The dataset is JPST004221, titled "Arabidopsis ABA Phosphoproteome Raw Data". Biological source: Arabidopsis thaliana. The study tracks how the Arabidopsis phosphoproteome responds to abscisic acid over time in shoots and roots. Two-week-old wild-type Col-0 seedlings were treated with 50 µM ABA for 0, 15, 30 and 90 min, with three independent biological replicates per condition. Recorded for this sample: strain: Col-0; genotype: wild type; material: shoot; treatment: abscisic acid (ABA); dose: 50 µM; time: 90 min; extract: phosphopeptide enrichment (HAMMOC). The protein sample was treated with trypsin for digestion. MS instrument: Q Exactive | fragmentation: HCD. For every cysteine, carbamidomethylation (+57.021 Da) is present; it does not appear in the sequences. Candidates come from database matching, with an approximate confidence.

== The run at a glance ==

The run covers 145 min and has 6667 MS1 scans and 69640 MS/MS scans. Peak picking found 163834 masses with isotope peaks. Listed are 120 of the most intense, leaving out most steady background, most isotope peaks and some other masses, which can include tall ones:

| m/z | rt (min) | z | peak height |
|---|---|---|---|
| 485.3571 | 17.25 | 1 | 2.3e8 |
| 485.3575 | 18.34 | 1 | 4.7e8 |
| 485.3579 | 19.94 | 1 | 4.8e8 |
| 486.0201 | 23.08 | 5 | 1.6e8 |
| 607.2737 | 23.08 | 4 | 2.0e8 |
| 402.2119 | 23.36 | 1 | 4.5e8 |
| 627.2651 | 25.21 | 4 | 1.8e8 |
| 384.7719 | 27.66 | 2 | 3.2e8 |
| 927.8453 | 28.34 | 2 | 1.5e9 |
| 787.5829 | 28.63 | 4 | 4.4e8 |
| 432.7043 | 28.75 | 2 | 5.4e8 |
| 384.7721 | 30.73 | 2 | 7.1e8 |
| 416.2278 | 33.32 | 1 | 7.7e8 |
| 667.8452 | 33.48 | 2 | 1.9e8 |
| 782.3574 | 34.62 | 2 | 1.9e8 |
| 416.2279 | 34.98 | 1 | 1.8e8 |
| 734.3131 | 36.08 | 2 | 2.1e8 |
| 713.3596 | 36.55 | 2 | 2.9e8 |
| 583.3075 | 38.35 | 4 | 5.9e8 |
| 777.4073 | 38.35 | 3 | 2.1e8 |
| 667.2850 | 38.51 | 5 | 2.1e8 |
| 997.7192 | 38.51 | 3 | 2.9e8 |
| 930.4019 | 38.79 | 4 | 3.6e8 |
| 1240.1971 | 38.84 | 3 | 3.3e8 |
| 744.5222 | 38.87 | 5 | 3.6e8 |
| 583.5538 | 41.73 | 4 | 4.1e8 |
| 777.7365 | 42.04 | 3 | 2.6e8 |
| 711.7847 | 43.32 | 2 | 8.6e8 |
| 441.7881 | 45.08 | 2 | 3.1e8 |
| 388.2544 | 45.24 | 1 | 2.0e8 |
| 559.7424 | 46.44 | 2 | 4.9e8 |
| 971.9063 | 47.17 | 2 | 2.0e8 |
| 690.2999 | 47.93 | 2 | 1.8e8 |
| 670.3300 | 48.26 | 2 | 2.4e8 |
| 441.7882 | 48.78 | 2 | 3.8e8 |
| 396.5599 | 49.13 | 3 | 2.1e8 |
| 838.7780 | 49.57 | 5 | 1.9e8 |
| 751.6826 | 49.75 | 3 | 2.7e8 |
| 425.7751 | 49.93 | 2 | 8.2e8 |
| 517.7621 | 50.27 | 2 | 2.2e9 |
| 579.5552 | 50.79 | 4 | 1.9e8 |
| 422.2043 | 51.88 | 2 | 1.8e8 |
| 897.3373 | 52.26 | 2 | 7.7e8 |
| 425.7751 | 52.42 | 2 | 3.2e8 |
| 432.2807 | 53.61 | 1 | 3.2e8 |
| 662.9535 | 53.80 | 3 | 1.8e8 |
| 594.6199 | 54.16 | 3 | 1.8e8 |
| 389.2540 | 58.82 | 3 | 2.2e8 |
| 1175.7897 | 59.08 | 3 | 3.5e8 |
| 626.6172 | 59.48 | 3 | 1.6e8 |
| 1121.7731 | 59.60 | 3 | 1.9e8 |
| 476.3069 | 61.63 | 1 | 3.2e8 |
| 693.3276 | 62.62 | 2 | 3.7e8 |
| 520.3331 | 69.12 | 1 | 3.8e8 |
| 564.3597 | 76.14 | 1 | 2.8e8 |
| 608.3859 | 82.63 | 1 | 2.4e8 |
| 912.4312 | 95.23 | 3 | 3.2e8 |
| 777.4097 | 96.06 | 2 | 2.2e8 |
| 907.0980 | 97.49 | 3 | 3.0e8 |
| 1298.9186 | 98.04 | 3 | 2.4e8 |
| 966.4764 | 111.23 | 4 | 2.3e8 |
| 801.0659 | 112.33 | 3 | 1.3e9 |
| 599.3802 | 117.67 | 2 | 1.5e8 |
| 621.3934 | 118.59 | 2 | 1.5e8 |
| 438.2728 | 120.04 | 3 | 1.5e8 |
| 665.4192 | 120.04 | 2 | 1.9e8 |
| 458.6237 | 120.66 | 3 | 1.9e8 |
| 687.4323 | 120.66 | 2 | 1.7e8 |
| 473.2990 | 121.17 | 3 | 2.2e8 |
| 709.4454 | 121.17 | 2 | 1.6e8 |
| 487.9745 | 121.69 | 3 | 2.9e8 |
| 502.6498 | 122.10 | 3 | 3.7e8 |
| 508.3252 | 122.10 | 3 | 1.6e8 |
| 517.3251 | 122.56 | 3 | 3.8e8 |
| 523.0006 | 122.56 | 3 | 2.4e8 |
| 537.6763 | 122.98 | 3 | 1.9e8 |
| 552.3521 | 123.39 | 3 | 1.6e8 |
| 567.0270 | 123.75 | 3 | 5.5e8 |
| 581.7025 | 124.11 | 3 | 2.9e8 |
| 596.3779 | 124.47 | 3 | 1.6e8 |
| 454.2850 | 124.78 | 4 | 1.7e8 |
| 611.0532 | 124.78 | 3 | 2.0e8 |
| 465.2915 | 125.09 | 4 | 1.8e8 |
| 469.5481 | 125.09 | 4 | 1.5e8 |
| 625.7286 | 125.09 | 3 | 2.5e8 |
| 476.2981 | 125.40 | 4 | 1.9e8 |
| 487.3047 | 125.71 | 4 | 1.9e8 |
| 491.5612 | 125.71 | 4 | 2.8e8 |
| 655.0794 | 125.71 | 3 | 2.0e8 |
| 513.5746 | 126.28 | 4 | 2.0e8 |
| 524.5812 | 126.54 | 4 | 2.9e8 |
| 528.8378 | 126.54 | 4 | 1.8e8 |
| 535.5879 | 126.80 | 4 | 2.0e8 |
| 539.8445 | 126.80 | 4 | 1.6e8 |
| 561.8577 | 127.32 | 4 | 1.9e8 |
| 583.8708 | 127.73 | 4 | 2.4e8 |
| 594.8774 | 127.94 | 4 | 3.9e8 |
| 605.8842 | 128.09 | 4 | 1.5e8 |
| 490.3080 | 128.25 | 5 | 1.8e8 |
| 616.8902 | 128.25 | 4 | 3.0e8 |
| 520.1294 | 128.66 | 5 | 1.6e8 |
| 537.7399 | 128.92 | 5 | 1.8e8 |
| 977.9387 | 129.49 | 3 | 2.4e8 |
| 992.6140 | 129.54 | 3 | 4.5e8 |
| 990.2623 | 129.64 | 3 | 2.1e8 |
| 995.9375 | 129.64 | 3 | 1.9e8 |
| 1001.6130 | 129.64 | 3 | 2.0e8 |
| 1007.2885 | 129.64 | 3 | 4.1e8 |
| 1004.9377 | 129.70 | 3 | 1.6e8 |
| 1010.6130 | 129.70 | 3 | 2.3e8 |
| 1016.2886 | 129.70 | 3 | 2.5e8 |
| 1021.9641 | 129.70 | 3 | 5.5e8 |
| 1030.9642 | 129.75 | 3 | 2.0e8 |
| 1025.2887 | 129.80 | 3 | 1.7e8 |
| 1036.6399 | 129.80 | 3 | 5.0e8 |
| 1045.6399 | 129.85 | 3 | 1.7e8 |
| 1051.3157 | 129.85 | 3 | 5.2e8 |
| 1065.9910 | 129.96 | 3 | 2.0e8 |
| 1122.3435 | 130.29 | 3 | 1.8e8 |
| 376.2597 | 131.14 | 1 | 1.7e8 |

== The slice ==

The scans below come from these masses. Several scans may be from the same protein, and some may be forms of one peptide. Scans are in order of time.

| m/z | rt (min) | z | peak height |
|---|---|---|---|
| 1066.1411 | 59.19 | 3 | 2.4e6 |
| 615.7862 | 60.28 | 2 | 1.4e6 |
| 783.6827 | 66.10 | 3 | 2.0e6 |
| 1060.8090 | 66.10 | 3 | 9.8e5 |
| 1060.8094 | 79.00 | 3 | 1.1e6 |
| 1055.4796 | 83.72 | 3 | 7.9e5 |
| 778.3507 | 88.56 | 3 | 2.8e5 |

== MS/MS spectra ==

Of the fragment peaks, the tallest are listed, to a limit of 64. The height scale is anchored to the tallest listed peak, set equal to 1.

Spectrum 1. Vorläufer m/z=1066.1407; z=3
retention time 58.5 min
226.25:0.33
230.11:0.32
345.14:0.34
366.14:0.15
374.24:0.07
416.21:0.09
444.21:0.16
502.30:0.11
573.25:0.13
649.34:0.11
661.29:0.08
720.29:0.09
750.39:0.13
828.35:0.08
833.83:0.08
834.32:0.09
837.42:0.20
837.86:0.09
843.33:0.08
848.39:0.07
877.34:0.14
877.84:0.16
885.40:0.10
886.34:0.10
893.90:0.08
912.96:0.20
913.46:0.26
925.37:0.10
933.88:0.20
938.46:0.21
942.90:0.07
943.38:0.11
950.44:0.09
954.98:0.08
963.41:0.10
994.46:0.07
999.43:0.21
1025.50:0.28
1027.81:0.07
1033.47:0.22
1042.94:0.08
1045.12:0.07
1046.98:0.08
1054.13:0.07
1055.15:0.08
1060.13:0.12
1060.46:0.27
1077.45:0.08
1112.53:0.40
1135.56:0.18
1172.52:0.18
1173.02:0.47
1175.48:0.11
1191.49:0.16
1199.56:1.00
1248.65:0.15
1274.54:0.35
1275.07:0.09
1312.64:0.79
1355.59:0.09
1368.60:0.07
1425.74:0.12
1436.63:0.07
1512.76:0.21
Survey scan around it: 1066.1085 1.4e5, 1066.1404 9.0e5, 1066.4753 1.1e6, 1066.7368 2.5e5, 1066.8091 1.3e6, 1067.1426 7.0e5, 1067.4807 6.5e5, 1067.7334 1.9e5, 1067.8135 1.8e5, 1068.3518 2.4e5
Peak labels: 374.24 = y3, 502.30 = y4, 649.34 = y5, 750.39 = y6, 938.46 = y8, 1025.50 = y9, 1112.53 = y10, 1199.56 = y11, 1312.64 = y12, 1425.74 = y13, 1512.76 = y14, 912.96 = y17++, 230.11 = b2, 345.14 = b3, 444.21 = b4, 573.25 = b5, 720.29 = b6, 848.39 = b7, 963.41 = b8, 1077.45 = b9, 1191.49 = b10, 999.43 = b17++, 1042.94 = b18++, 1274.54 = b23++, 1135.56 = y11-CH4SO, 1248.65 = y12-CH4SO, 994.46 = y18-H2O++, 1368.60 = y24-NH3++, 833.83 = b14-H2O++, 834.32 = b14-NH3++, 877.34 = b15-H2O++, 877.84 = b15-NH3++, 893.90 = b16-H3PO4++, 933.88 = b16-H2O++, 950.44 = b17-H3PO4++, 416.21 = a4, 1033.47 = precursor-H3PO4+++, 1060.13 = precursor-H2O+++, 913.46 = y17++ iso1, 1060.46 = precursor-H2O+++ iso1
Sequence: TQDVEM[Oxidation]KDNNT[Phospho]PSQSIISSSTSTM[Oxidation]QNLK [secure]

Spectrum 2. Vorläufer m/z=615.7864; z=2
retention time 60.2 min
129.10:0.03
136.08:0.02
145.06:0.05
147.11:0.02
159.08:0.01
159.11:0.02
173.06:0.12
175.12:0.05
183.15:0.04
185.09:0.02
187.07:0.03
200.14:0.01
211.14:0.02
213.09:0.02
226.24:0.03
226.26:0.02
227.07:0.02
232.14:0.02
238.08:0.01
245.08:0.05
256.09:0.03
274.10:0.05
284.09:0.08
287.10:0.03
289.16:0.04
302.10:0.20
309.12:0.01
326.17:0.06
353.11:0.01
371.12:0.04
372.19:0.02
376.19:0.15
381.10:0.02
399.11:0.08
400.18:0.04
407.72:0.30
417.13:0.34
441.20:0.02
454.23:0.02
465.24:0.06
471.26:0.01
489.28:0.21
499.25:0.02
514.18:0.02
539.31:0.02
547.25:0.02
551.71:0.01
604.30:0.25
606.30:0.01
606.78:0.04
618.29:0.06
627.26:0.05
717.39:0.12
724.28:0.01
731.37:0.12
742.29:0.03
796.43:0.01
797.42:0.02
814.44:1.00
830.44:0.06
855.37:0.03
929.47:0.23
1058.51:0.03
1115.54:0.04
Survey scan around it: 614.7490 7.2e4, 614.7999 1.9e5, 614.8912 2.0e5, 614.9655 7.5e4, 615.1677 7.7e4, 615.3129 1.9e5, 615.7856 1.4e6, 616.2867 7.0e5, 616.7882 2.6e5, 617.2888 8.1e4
Peak labels: 175.12 = y1, 289.16 = y2, 376.19 = y3, 489.28 = y4, 604.30 = y5, 717.39 = y6, 814.44 = y7, 407.72 = y7++, 929.47 = y8, 465.24 = y8++, 1058.51 = y9, 1115.54 = y10, 173.06 = b2, 302.10 = b3, 417.13 = b4, 514.18 = b5, 627.26 = b6, 742.29 = b7, 855.37 = b8, 796.43 = y7-H2O, 797.42 = y7-NH3, 284.09 = b3-H2O, 399.11 = b4-H2O, 724.28 = b7-H2O, 145.06 = a2, 274.10 = a3, 606.78 = precursor-H2O++, 159.08 = int. GE-CO, 183.15 = int. PL-CO, 185.09 = int. DP-CO, 187.07 = int. GE, 211.14 = int. PL, 213.09 = int. DP, 227.07 = int. ED-H2O, 245.08 = int. ED, 326.17 = int. DPL, 441.20 = int. DPLD
Sequence: N[Deamidated]GEDPLDLSNR [secure]

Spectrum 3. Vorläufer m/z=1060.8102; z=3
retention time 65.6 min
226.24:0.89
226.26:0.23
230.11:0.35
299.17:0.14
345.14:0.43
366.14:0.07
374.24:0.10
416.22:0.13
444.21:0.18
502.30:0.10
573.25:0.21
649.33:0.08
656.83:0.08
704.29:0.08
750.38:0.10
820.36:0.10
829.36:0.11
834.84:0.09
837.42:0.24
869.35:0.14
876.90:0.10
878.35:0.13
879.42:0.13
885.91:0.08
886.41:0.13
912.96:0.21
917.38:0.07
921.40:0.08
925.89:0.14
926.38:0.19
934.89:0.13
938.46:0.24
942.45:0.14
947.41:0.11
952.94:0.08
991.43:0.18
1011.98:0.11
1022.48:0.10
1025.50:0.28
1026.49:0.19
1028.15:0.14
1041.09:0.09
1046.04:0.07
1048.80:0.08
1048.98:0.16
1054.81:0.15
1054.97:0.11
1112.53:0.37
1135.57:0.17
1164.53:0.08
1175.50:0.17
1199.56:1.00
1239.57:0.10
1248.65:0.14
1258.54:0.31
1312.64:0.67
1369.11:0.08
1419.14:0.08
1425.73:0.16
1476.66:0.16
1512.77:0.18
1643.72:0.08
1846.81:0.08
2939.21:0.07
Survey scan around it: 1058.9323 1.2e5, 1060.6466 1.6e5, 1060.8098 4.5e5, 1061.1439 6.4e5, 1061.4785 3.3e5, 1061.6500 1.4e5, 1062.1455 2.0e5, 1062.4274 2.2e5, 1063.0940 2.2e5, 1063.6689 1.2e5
Relative to scan 1, this peptide measures about 15.99 Da lighter. Shared peaks include scan 1's y8, y9, y10, y11, y12, y13, y14 and y17++. Shifted by that mass, divided by the ion's charge: scan 1's b6 to 704.29, b8 to 947.41, b10 to 1175.50, b17++ to 991.43.
Peak labels: 374.24 = y3, 502.30 = y4, 649.33 = y5, 750.38 = y6, 837.42 = y7, 938.46 = y8, 1025.50 = y9, 1112.53 = y10, 1199.56 = y11, 1312.64 = y12, 656.83 = y12++, 1425.73 = y13, 1512.77 = y14, 912.96 = y17++, 1369.11 = y24++, 230.11 = b2, 345.14 = b3, 444.21 = b4, 573.25 = b5, 704.29 = b6, 947.41 = b8, 1175.50 = b10, 834.84 = b14++, 878.35 = b15++, 934.89 = b16++, 991.43 = b17++, 1248.65 = y12-CH4SO, 1258.54 = b11-H3PO4, 829.36 = b15-H3PO4++, 869.35 = b15-H2O++, 885.91 = b16-H3PO4++, 925.89 = b16-H2O++, 926.38 = b16-NH3++, 942.45 = b17-H3PO4++, 416.22 = a4, 1028.15 = precursor-H3PO4+++, 1054.81 = precursor-H2O+++, 886.41 = b16-H3PO4++ iso1
Sequence: TQDVEMKDNNT[Phospho]PSQSIISSSTSTM[Oxidation]QNLK [probable] / TQDVEMKDNNTPS[Phospho]QSIISSSTSTM[Oxidation]QNLK [outside chance]

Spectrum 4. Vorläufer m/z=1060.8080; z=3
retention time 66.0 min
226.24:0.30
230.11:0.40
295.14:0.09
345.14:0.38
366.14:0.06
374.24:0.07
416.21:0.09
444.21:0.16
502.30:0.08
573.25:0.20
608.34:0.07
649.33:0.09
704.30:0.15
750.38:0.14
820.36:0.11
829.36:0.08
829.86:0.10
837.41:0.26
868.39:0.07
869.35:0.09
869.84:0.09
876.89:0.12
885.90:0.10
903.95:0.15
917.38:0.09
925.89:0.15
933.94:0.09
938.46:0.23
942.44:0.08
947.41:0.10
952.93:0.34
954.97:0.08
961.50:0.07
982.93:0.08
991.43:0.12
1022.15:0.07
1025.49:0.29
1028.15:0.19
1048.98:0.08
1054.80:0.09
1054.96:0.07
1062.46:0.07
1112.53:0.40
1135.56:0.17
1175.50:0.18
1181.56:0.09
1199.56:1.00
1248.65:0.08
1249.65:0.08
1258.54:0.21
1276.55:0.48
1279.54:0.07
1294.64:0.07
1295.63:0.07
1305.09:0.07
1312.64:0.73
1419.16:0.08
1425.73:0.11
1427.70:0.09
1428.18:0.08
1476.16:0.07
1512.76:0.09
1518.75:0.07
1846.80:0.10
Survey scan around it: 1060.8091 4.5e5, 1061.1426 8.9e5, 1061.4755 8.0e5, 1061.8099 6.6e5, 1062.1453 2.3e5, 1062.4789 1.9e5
The same precursor as scan 3 and at about the same time. A modification may sit on another residue here, which would move the fragments between the two sites. Recurring here: scan 3's y7, y8, y9, y10, y11, y12, y13 and y14.
Peak labels: 374.24 = y3, 502.30 = y4, 649.33 = y5, 750.38 = y6, 837.41 = y7, 938.46 = y8, 1025.49 = y9, 1112.53 = y10, 1199.56 = y11, 1312.64 = y12, 1425.73 = y13, 1512.76 = y14, 952.93 = y17++, 1476.16 = y26++, 230.11 = b2, 345.14 = b3, 444.21 = b4, 573.25 = b5, 704.30 = b6, 947.41 = b8, 1175.50 = b10, 1276.55 = b11, 991.43 = b17++, 961.50 = y9-CH4SO, 1135.56 = y11-CH4SO, 1248.65 = y12-CH4SO, 1294.64 = y12-H2O, 1295.63 = y12-NH3, 903.95 = y17-H3PO4++, 1258.54 = b11-H2O, 829.36 = b15-H3PO4++, 869.35 = b15-H2O++, 869.84 = b15-NH3++, 885.90 = b16-H3PO4++, 925.89 = b16-H2O++, 942.44 = b17-H3PO4++, 982.93 = b17-NH3++, 416.21 = a4, 1028.15 = precursor-H3PO4+++, 1054.80 = precursor-H2O+++, 829.86 = b15-H3PO4++ iso1, 1249.65 = y12-CH4SO iso1
Sequence: TQDVEMKDNNTPS[Phospho]QSIISSSTSTM[Oxidation]QNLK [probable]

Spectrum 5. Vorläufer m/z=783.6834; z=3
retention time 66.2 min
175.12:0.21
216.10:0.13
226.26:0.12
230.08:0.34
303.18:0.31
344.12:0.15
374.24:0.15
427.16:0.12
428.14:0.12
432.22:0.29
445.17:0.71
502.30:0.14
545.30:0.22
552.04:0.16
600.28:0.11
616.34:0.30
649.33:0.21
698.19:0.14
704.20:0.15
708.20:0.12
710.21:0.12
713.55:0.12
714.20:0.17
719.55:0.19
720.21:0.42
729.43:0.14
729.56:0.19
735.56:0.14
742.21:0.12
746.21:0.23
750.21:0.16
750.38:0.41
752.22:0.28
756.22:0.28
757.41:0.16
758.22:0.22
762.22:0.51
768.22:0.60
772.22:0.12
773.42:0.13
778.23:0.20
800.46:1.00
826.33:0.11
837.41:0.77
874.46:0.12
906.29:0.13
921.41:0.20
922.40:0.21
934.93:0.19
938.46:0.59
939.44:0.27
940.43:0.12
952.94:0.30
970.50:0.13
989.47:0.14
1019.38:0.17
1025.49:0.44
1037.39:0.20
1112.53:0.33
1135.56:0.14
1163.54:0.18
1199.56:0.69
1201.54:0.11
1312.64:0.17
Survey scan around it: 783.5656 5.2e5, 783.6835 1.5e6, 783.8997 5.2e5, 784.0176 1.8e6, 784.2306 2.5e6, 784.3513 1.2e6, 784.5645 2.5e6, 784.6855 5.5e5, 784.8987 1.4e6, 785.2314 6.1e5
Relative to scan 4, the neutral mass is about 831.37 Da lighter. The peaks in common include that scan's y6, y7, y8, y9, y10, y11, y12 and y17++. Moved by the same mass: that scan's b10 to 344.12 (b3 here), b11 to 445.17 (b4 here).
Peak labels: 374.24 = y3, 502.30 = y4, 649.33 = y5, 750.38 = y6, 837.41 = y7, 938.46 = y8, 1025.49 = y9, 1112.53 = y10, 1199.56 = y11, 600.28 = y11++, 1312.64 = y12, 952.94 = y17++, 230.08 = b2, 344.12 = b3, 445.17 = b4, 1037.39 = b9, 773.42 = y7-CH4SO, 874.46 = y8-CH4SO, 1135.56 = y11-CH4SO, 427.16 = b4-H2O, 428.14 = b4-NH3, 826.33 = b8-H3PO4, 906.29 = b8-H2O, 1019.38 = b9-H2O, 216.10 = int. NT
Sequence: DNNTPS[Phospho]QSIISSSTSTM[Oxidation]QNLK [probable] / DNNTPSQS[Phospho]IISSSTSTM[Oxidation]QNLK [outside chance]

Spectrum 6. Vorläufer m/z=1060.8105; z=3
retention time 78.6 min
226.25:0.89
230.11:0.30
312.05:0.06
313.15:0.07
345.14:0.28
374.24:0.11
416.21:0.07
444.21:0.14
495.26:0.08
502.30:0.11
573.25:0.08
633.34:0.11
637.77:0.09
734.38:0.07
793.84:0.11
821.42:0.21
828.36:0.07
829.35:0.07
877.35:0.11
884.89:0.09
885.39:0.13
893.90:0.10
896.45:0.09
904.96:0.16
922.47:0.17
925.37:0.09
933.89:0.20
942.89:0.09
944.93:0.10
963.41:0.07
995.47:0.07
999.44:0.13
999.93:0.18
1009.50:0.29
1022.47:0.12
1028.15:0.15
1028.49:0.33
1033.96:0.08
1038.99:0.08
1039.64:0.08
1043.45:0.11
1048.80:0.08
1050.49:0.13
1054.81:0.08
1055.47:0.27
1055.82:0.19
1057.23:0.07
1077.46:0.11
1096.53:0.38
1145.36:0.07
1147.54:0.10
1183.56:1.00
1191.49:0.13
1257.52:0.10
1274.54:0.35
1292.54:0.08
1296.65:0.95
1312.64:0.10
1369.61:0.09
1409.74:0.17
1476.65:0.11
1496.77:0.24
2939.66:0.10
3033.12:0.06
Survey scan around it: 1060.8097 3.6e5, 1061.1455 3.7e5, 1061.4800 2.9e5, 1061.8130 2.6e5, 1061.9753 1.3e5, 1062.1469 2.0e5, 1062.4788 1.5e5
Same precursor as scan 3, but 13 min later. A modification may sit on another residue here, which would move the fragments between the two sites. Shared peaks include scan 3's b2, b3, b4, b5, y3 and y4.
Peak labels: 374.24 = y3, 502.30 = y4, 633.34 = y5, 734.38 = y6, 821.42 = y7, 922.47 = y8, 1009.50 = y9, 1096.53 = y10, 1183.56 = y11, 1296.65 = y12, 1409.74 = y13, 1496.77 = y14, 904.96 = y17++, 995.47 = y18++, 230.11 = b2, 345.14 = b3, 444.21 = b4, 573.25 = b5, 963.41 = b8, 1077.46 = b9, 1191.49 = b10, 942.89 = b16++, 999.44 = b17++, 1274.54 = b23++, 896.45 = y17-NH3++, 637.77 = b11-H3PO4++, 793.84 = b14-H3PO4++, 877.35 = b15-H2O++, 893.90 = b16-H3PO4++, 933.89 = b16-H2O++, 416.21 = a4, 1028.15 = precursor-H3PO4+++, 1054.81 = precursor-H2O+++, 313.15 = int. PSQ, 999.93 = b17++ iso1, 1028.49 = precursor-H3PO4+++ iso1
Sequence: TQDVEM[Oxidation]KDNNT[Phospho]PSQSIISSSTSTMQNLK [probable] / TQDVEM[Oxidation]KDNNTPS[Phospho]QSIISSSTSTMQNLK [outside chance]

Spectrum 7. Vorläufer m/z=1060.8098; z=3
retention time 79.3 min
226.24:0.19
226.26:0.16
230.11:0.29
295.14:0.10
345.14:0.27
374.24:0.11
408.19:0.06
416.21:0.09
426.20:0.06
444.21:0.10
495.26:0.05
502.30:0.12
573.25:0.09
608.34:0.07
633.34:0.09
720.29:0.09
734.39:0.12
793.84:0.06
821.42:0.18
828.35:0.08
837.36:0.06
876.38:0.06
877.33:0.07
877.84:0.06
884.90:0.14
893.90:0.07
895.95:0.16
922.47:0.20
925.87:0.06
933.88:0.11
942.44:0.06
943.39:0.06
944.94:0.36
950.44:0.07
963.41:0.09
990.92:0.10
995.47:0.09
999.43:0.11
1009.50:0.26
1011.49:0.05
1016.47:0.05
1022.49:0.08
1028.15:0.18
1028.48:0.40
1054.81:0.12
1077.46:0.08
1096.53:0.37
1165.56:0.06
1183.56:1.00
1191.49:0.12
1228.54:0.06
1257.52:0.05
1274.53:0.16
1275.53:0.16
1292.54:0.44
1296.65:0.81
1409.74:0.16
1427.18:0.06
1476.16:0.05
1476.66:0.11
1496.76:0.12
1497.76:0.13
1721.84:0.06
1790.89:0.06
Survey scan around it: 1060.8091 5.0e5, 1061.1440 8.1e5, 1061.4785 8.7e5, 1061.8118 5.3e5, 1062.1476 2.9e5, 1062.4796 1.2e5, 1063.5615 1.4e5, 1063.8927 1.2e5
The same precursor as scan 3, but 14 min later. A modification may sit on another residue here, which would move the fragments between the two sites. The peaks in common include scan 3's b2, b3, b4, b5, y3 and y4.
Peak labels: 374.24 = y3, 502.30 = y4, 633.34 = y5, 734.39 = y6, 821.42 = y7, 922.47 = y8, 1009.50 = y9, 1096.53 = y10, 1183.56 = y11, 1296.65 = y12, 1409.74 = y13, 1496.76 = y14, 944.94 = y17++, 995.47 = y18++, 1476.16 = y26++, 230.11 = b2, 345.14 = b3, 444.21 = b4, 573.25 = b5, 720.29 = b6, 963.41 = b8, 1077.46 = b9, 1191.49 = b10, 1292.54 = b11, 999.43 = b17++, 1274.53 = b23++, 1165.56 = y11-H2O, 1790.89 = y17-H3PO4, 895.95 = y17-H3PO4++, 1427.18 = y26-H3PO4++, 426.20 = b4-H2O, 1228.54 = b11-CH4SO, 1275.53 = b11-NH3, 793.84 = b14-H3PO4++, 837.36 = b15-H3PO4++, 893.90 = b16-H3PO4++, 933.88 = b16-H2O++, 950.44 = b17-H3PO4++, 990.92 = b17-NH3++, 416.21 = a4, 1028.15 = precursor-H3PO4+++, 1054.81 = precursor-H2O+++, 1028.48 = precursor-H3PO4+++ iso1, 1476.66 = y26++ iso1, 1497.76 = y14 iso1
Sequence: TQDVEM[Oxidation]KDNNTPS[Phospho]QSIISSSTSTMQNLK [secure]

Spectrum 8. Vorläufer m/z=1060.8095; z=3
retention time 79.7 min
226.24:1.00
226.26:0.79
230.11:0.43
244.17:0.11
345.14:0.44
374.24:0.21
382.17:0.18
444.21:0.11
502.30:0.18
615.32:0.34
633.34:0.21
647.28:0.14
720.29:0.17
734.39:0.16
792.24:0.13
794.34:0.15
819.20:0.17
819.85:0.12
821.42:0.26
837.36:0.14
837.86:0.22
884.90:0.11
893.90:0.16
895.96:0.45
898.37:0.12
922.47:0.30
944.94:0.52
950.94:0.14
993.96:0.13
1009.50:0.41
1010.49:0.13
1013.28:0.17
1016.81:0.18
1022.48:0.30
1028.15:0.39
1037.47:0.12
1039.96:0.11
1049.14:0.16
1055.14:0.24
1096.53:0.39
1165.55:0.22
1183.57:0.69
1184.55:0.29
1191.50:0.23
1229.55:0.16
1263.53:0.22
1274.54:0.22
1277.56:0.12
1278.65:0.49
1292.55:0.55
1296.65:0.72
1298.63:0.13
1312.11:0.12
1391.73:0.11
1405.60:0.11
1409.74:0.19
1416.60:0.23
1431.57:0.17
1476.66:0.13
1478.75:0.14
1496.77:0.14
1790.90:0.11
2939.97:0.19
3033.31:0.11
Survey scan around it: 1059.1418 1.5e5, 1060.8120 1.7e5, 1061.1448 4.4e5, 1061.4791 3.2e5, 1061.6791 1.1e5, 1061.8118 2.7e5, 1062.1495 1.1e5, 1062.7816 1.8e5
The same precursor as scan 7 and at about the same time. Shared peaks include that scan's y8, y9, y10, y11, y12, y13, y14 and y17++.
Peak labels: 374.24 = y3, 502.30 = y4, 633.34 = y5, 734.39 = y6, 821.42 = y7, 922.47 = y8, 1009.50 = y9, 1096.53 = y10, 1183.57 = y11, 1296.65 = y12, 1409.74 = y13, 1496.77 = y14, 944.94 = y17++, 230.11 = b2, 345.14 = b3, 444.21 = b4, 720.29 = b6, 1191.50 = b10, 1292.55 = b11, 1274.54 = b23++, 1165.55 = y11-H2O, 1278.65 = y12-H2O, 1391.73 = y13-H2O, 1478.75 = y14-H2O, 1790.90 = y17-H3PO4, 895.96 = y17-H3PO4++, 837.36 = b15-H3PO4++, 893.90 = b16-H3PO4++, 993.96 = b18-H3PO4++, 1037.47 = b19-H3PO4++, 1028.15 = precursor-H3PO4+++, 1055.14 = precursor-NH3+++, 837.86 = b15-H3PO4++ iso1
Sequence: TQDVEM[Oxidation]KDNNTPS[Phospho]QSIISSSTSTMQNLK [probable] / TQDVEM[Oxidation]KDNNTPSQS[Phospho]IISSSTSTMQNLK [outside chance]

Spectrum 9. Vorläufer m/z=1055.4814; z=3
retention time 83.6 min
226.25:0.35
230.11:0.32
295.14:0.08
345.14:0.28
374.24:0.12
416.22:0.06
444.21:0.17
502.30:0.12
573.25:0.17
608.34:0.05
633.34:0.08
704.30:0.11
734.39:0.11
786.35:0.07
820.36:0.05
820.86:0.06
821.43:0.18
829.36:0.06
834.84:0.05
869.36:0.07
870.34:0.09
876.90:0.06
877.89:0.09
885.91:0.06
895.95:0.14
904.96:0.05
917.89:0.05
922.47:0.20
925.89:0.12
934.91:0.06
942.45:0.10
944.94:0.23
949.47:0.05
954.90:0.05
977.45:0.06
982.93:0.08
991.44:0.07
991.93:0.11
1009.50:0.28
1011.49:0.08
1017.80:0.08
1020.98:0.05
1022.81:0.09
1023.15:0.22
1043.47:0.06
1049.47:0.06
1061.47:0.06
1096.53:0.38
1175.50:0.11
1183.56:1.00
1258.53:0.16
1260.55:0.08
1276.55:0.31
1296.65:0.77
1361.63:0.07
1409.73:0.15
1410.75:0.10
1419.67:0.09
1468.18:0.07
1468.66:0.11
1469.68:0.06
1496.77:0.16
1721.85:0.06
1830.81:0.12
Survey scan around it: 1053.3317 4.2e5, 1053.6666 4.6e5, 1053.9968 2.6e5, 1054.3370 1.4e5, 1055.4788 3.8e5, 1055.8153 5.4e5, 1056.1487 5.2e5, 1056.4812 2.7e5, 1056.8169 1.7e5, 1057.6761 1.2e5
Relative to scan 4, the neutral mass is about 15.98 Da lighter. Shared peaks include that scan's b4, b5, b6, b10, b11, b17++, y3 and y4. Moved by the same mass: scan 4's y5 to 633.34, y6 to 734.39, y7 to 821.43, y8 to 922.47, y9 to 1009.50.
Peak labels: 374.24 = y3, 502.30 = y4, 633.34 = y5, 734.39 = y6, 821.43 = y7, 922.47 = y8, 1009.50 = y9, 1096.53 = y10, 1183.56 = y11, 1296.65 = y12, 1409.73 = y13, 1496.77 = y14, 944.94 = y17++, 230.11 = b2, 345.14 = b3, 444.21 = b4, 573.25 = b5, 704.30 = b6, 1061.47 = b9, 1175.50 = b10, 1276.55 = b11, 834.84 = b14++, 991.44 = b17++, 895.95 = y17-H3PO4++, 1043.47 = y19-H2O++, 1258.53 = b11-H2O, 829.36 = b15-H3PO4++, 885.91 = b16-H3PO4++, 925.89 = b16-H2O++, 942.45 = b17-H3PO4++, 982.93 = b17-NH3++, 416.22 = a4, 1022.81 = precursor-H3PO4+++, 1049.47 = precursor-H2O+++, 991.93 = b17++ iso1, 1023.15 = precursor-H3PO4+++ iso1
Sequence: TQDVEMKDNNTPS[Phospho]QSIISSSTSTMQNLK [secure]

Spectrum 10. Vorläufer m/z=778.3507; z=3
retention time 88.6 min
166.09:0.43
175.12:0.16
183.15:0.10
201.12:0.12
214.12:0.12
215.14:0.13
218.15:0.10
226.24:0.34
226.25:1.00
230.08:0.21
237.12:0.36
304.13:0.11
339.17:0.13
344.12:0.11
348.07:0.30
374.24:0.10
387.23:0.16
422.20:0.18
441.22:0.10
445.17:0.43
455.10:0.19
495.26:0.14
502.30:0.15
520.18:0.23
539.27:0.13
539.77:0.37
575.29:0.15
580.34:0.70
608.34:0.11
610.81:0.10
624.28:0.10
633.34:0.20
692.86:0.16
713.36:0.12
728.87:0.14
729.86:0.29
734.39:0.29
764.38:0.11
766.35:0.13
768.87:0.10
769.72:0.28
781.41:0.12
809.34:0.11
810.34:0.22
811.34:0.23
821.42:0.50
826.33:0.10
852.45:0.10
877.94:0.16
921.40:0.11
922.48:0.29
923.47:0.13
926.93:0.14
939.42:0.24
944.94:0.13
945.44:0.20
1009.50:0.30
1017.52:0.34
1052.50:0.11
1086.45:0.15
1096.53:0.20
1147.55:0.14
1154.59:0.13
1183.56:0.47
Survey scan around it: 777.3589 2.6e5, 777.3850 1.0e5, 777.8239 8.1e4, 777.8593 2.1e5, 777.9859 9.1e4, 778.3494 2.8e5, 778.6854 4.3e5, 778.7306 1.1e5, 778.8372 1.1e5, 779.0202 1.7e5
Relative to scan 5, this peptide measures about 16.00 Da lighter. Recurring here: that scan's b2, b3, b4, y3 and y4. Shifted by that mass: that scan's y5 to 633.34, y6 to 734.39, y7 to 821.42, y9 to 1009.50, y10 to 1096.53.
Peak labels: 374.24 = y3, 502.30 = y4, 633.34 = y5, 734.39 = y6, 821.42 = y7, 1009.50 = y9, 1096.53 = y10, 1183.56 = y11, 944.94 = y17++, 230.08 = b2, 344.12 = b3, 445.17 = b4, 539.77 = y10-H2O++, 826.33 = b8-H3PO4, 939.42 = b9-H3PO4, 945.44 = y17++ iso1
Sequence: DNNTPSQS[Phospho]IISSSTSTMQNLK [uncertain] / DNNTPS[Phospho]QSIISSSTSTMQNLK [uncertain]

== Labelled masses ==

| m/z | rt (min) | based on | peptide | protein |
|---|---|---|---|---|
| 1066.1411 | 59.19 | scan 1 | TQDVEM[Oxidation]KDNNT[Phospho]PSQSIISSSTSTM[Oxidation]QNLK | RPN3A |
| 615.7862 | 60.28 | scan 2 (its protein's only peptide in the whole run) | N[Deamidated]GEDPLDLSNR | At5g38830 (rests on one peptide) |
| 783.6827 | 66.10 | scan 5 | DNNTPS[Phospho]QSIISSSTSTM[Oxidation]QNLK (site uncertain) | RPN3A |
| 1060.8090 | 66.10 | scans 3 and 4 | TQDVEMKDNNTPS[Phospho]QSIISSSTSTM[Oxidation]QNLK | RPN3A |
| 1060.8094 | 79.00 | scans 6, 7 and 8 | TQDVEM[Oxidation]KDNNTPS[Phospho]QSIISSSTSTMQNLK | RPN3A |
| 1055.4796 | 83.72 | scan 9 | TQDVEMKDNNTPS[Phospho]QSIISSSTSTMQNLK | RPN3A |
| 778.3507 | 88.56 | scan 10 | DNNTPSQS[Phospho]IISSSTSTMQNLK (site uncertain) | RPN3A |

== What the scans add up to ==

- Scans 1, 3, 4, 5, 6, 7, 8, 9 and 10: 2 peptides of 26S proteasome non-ATPase regulatory subunit 3 homolog A (RPN3A, Q9LNU4). These scans cover residues 2-29 of its 488 residues.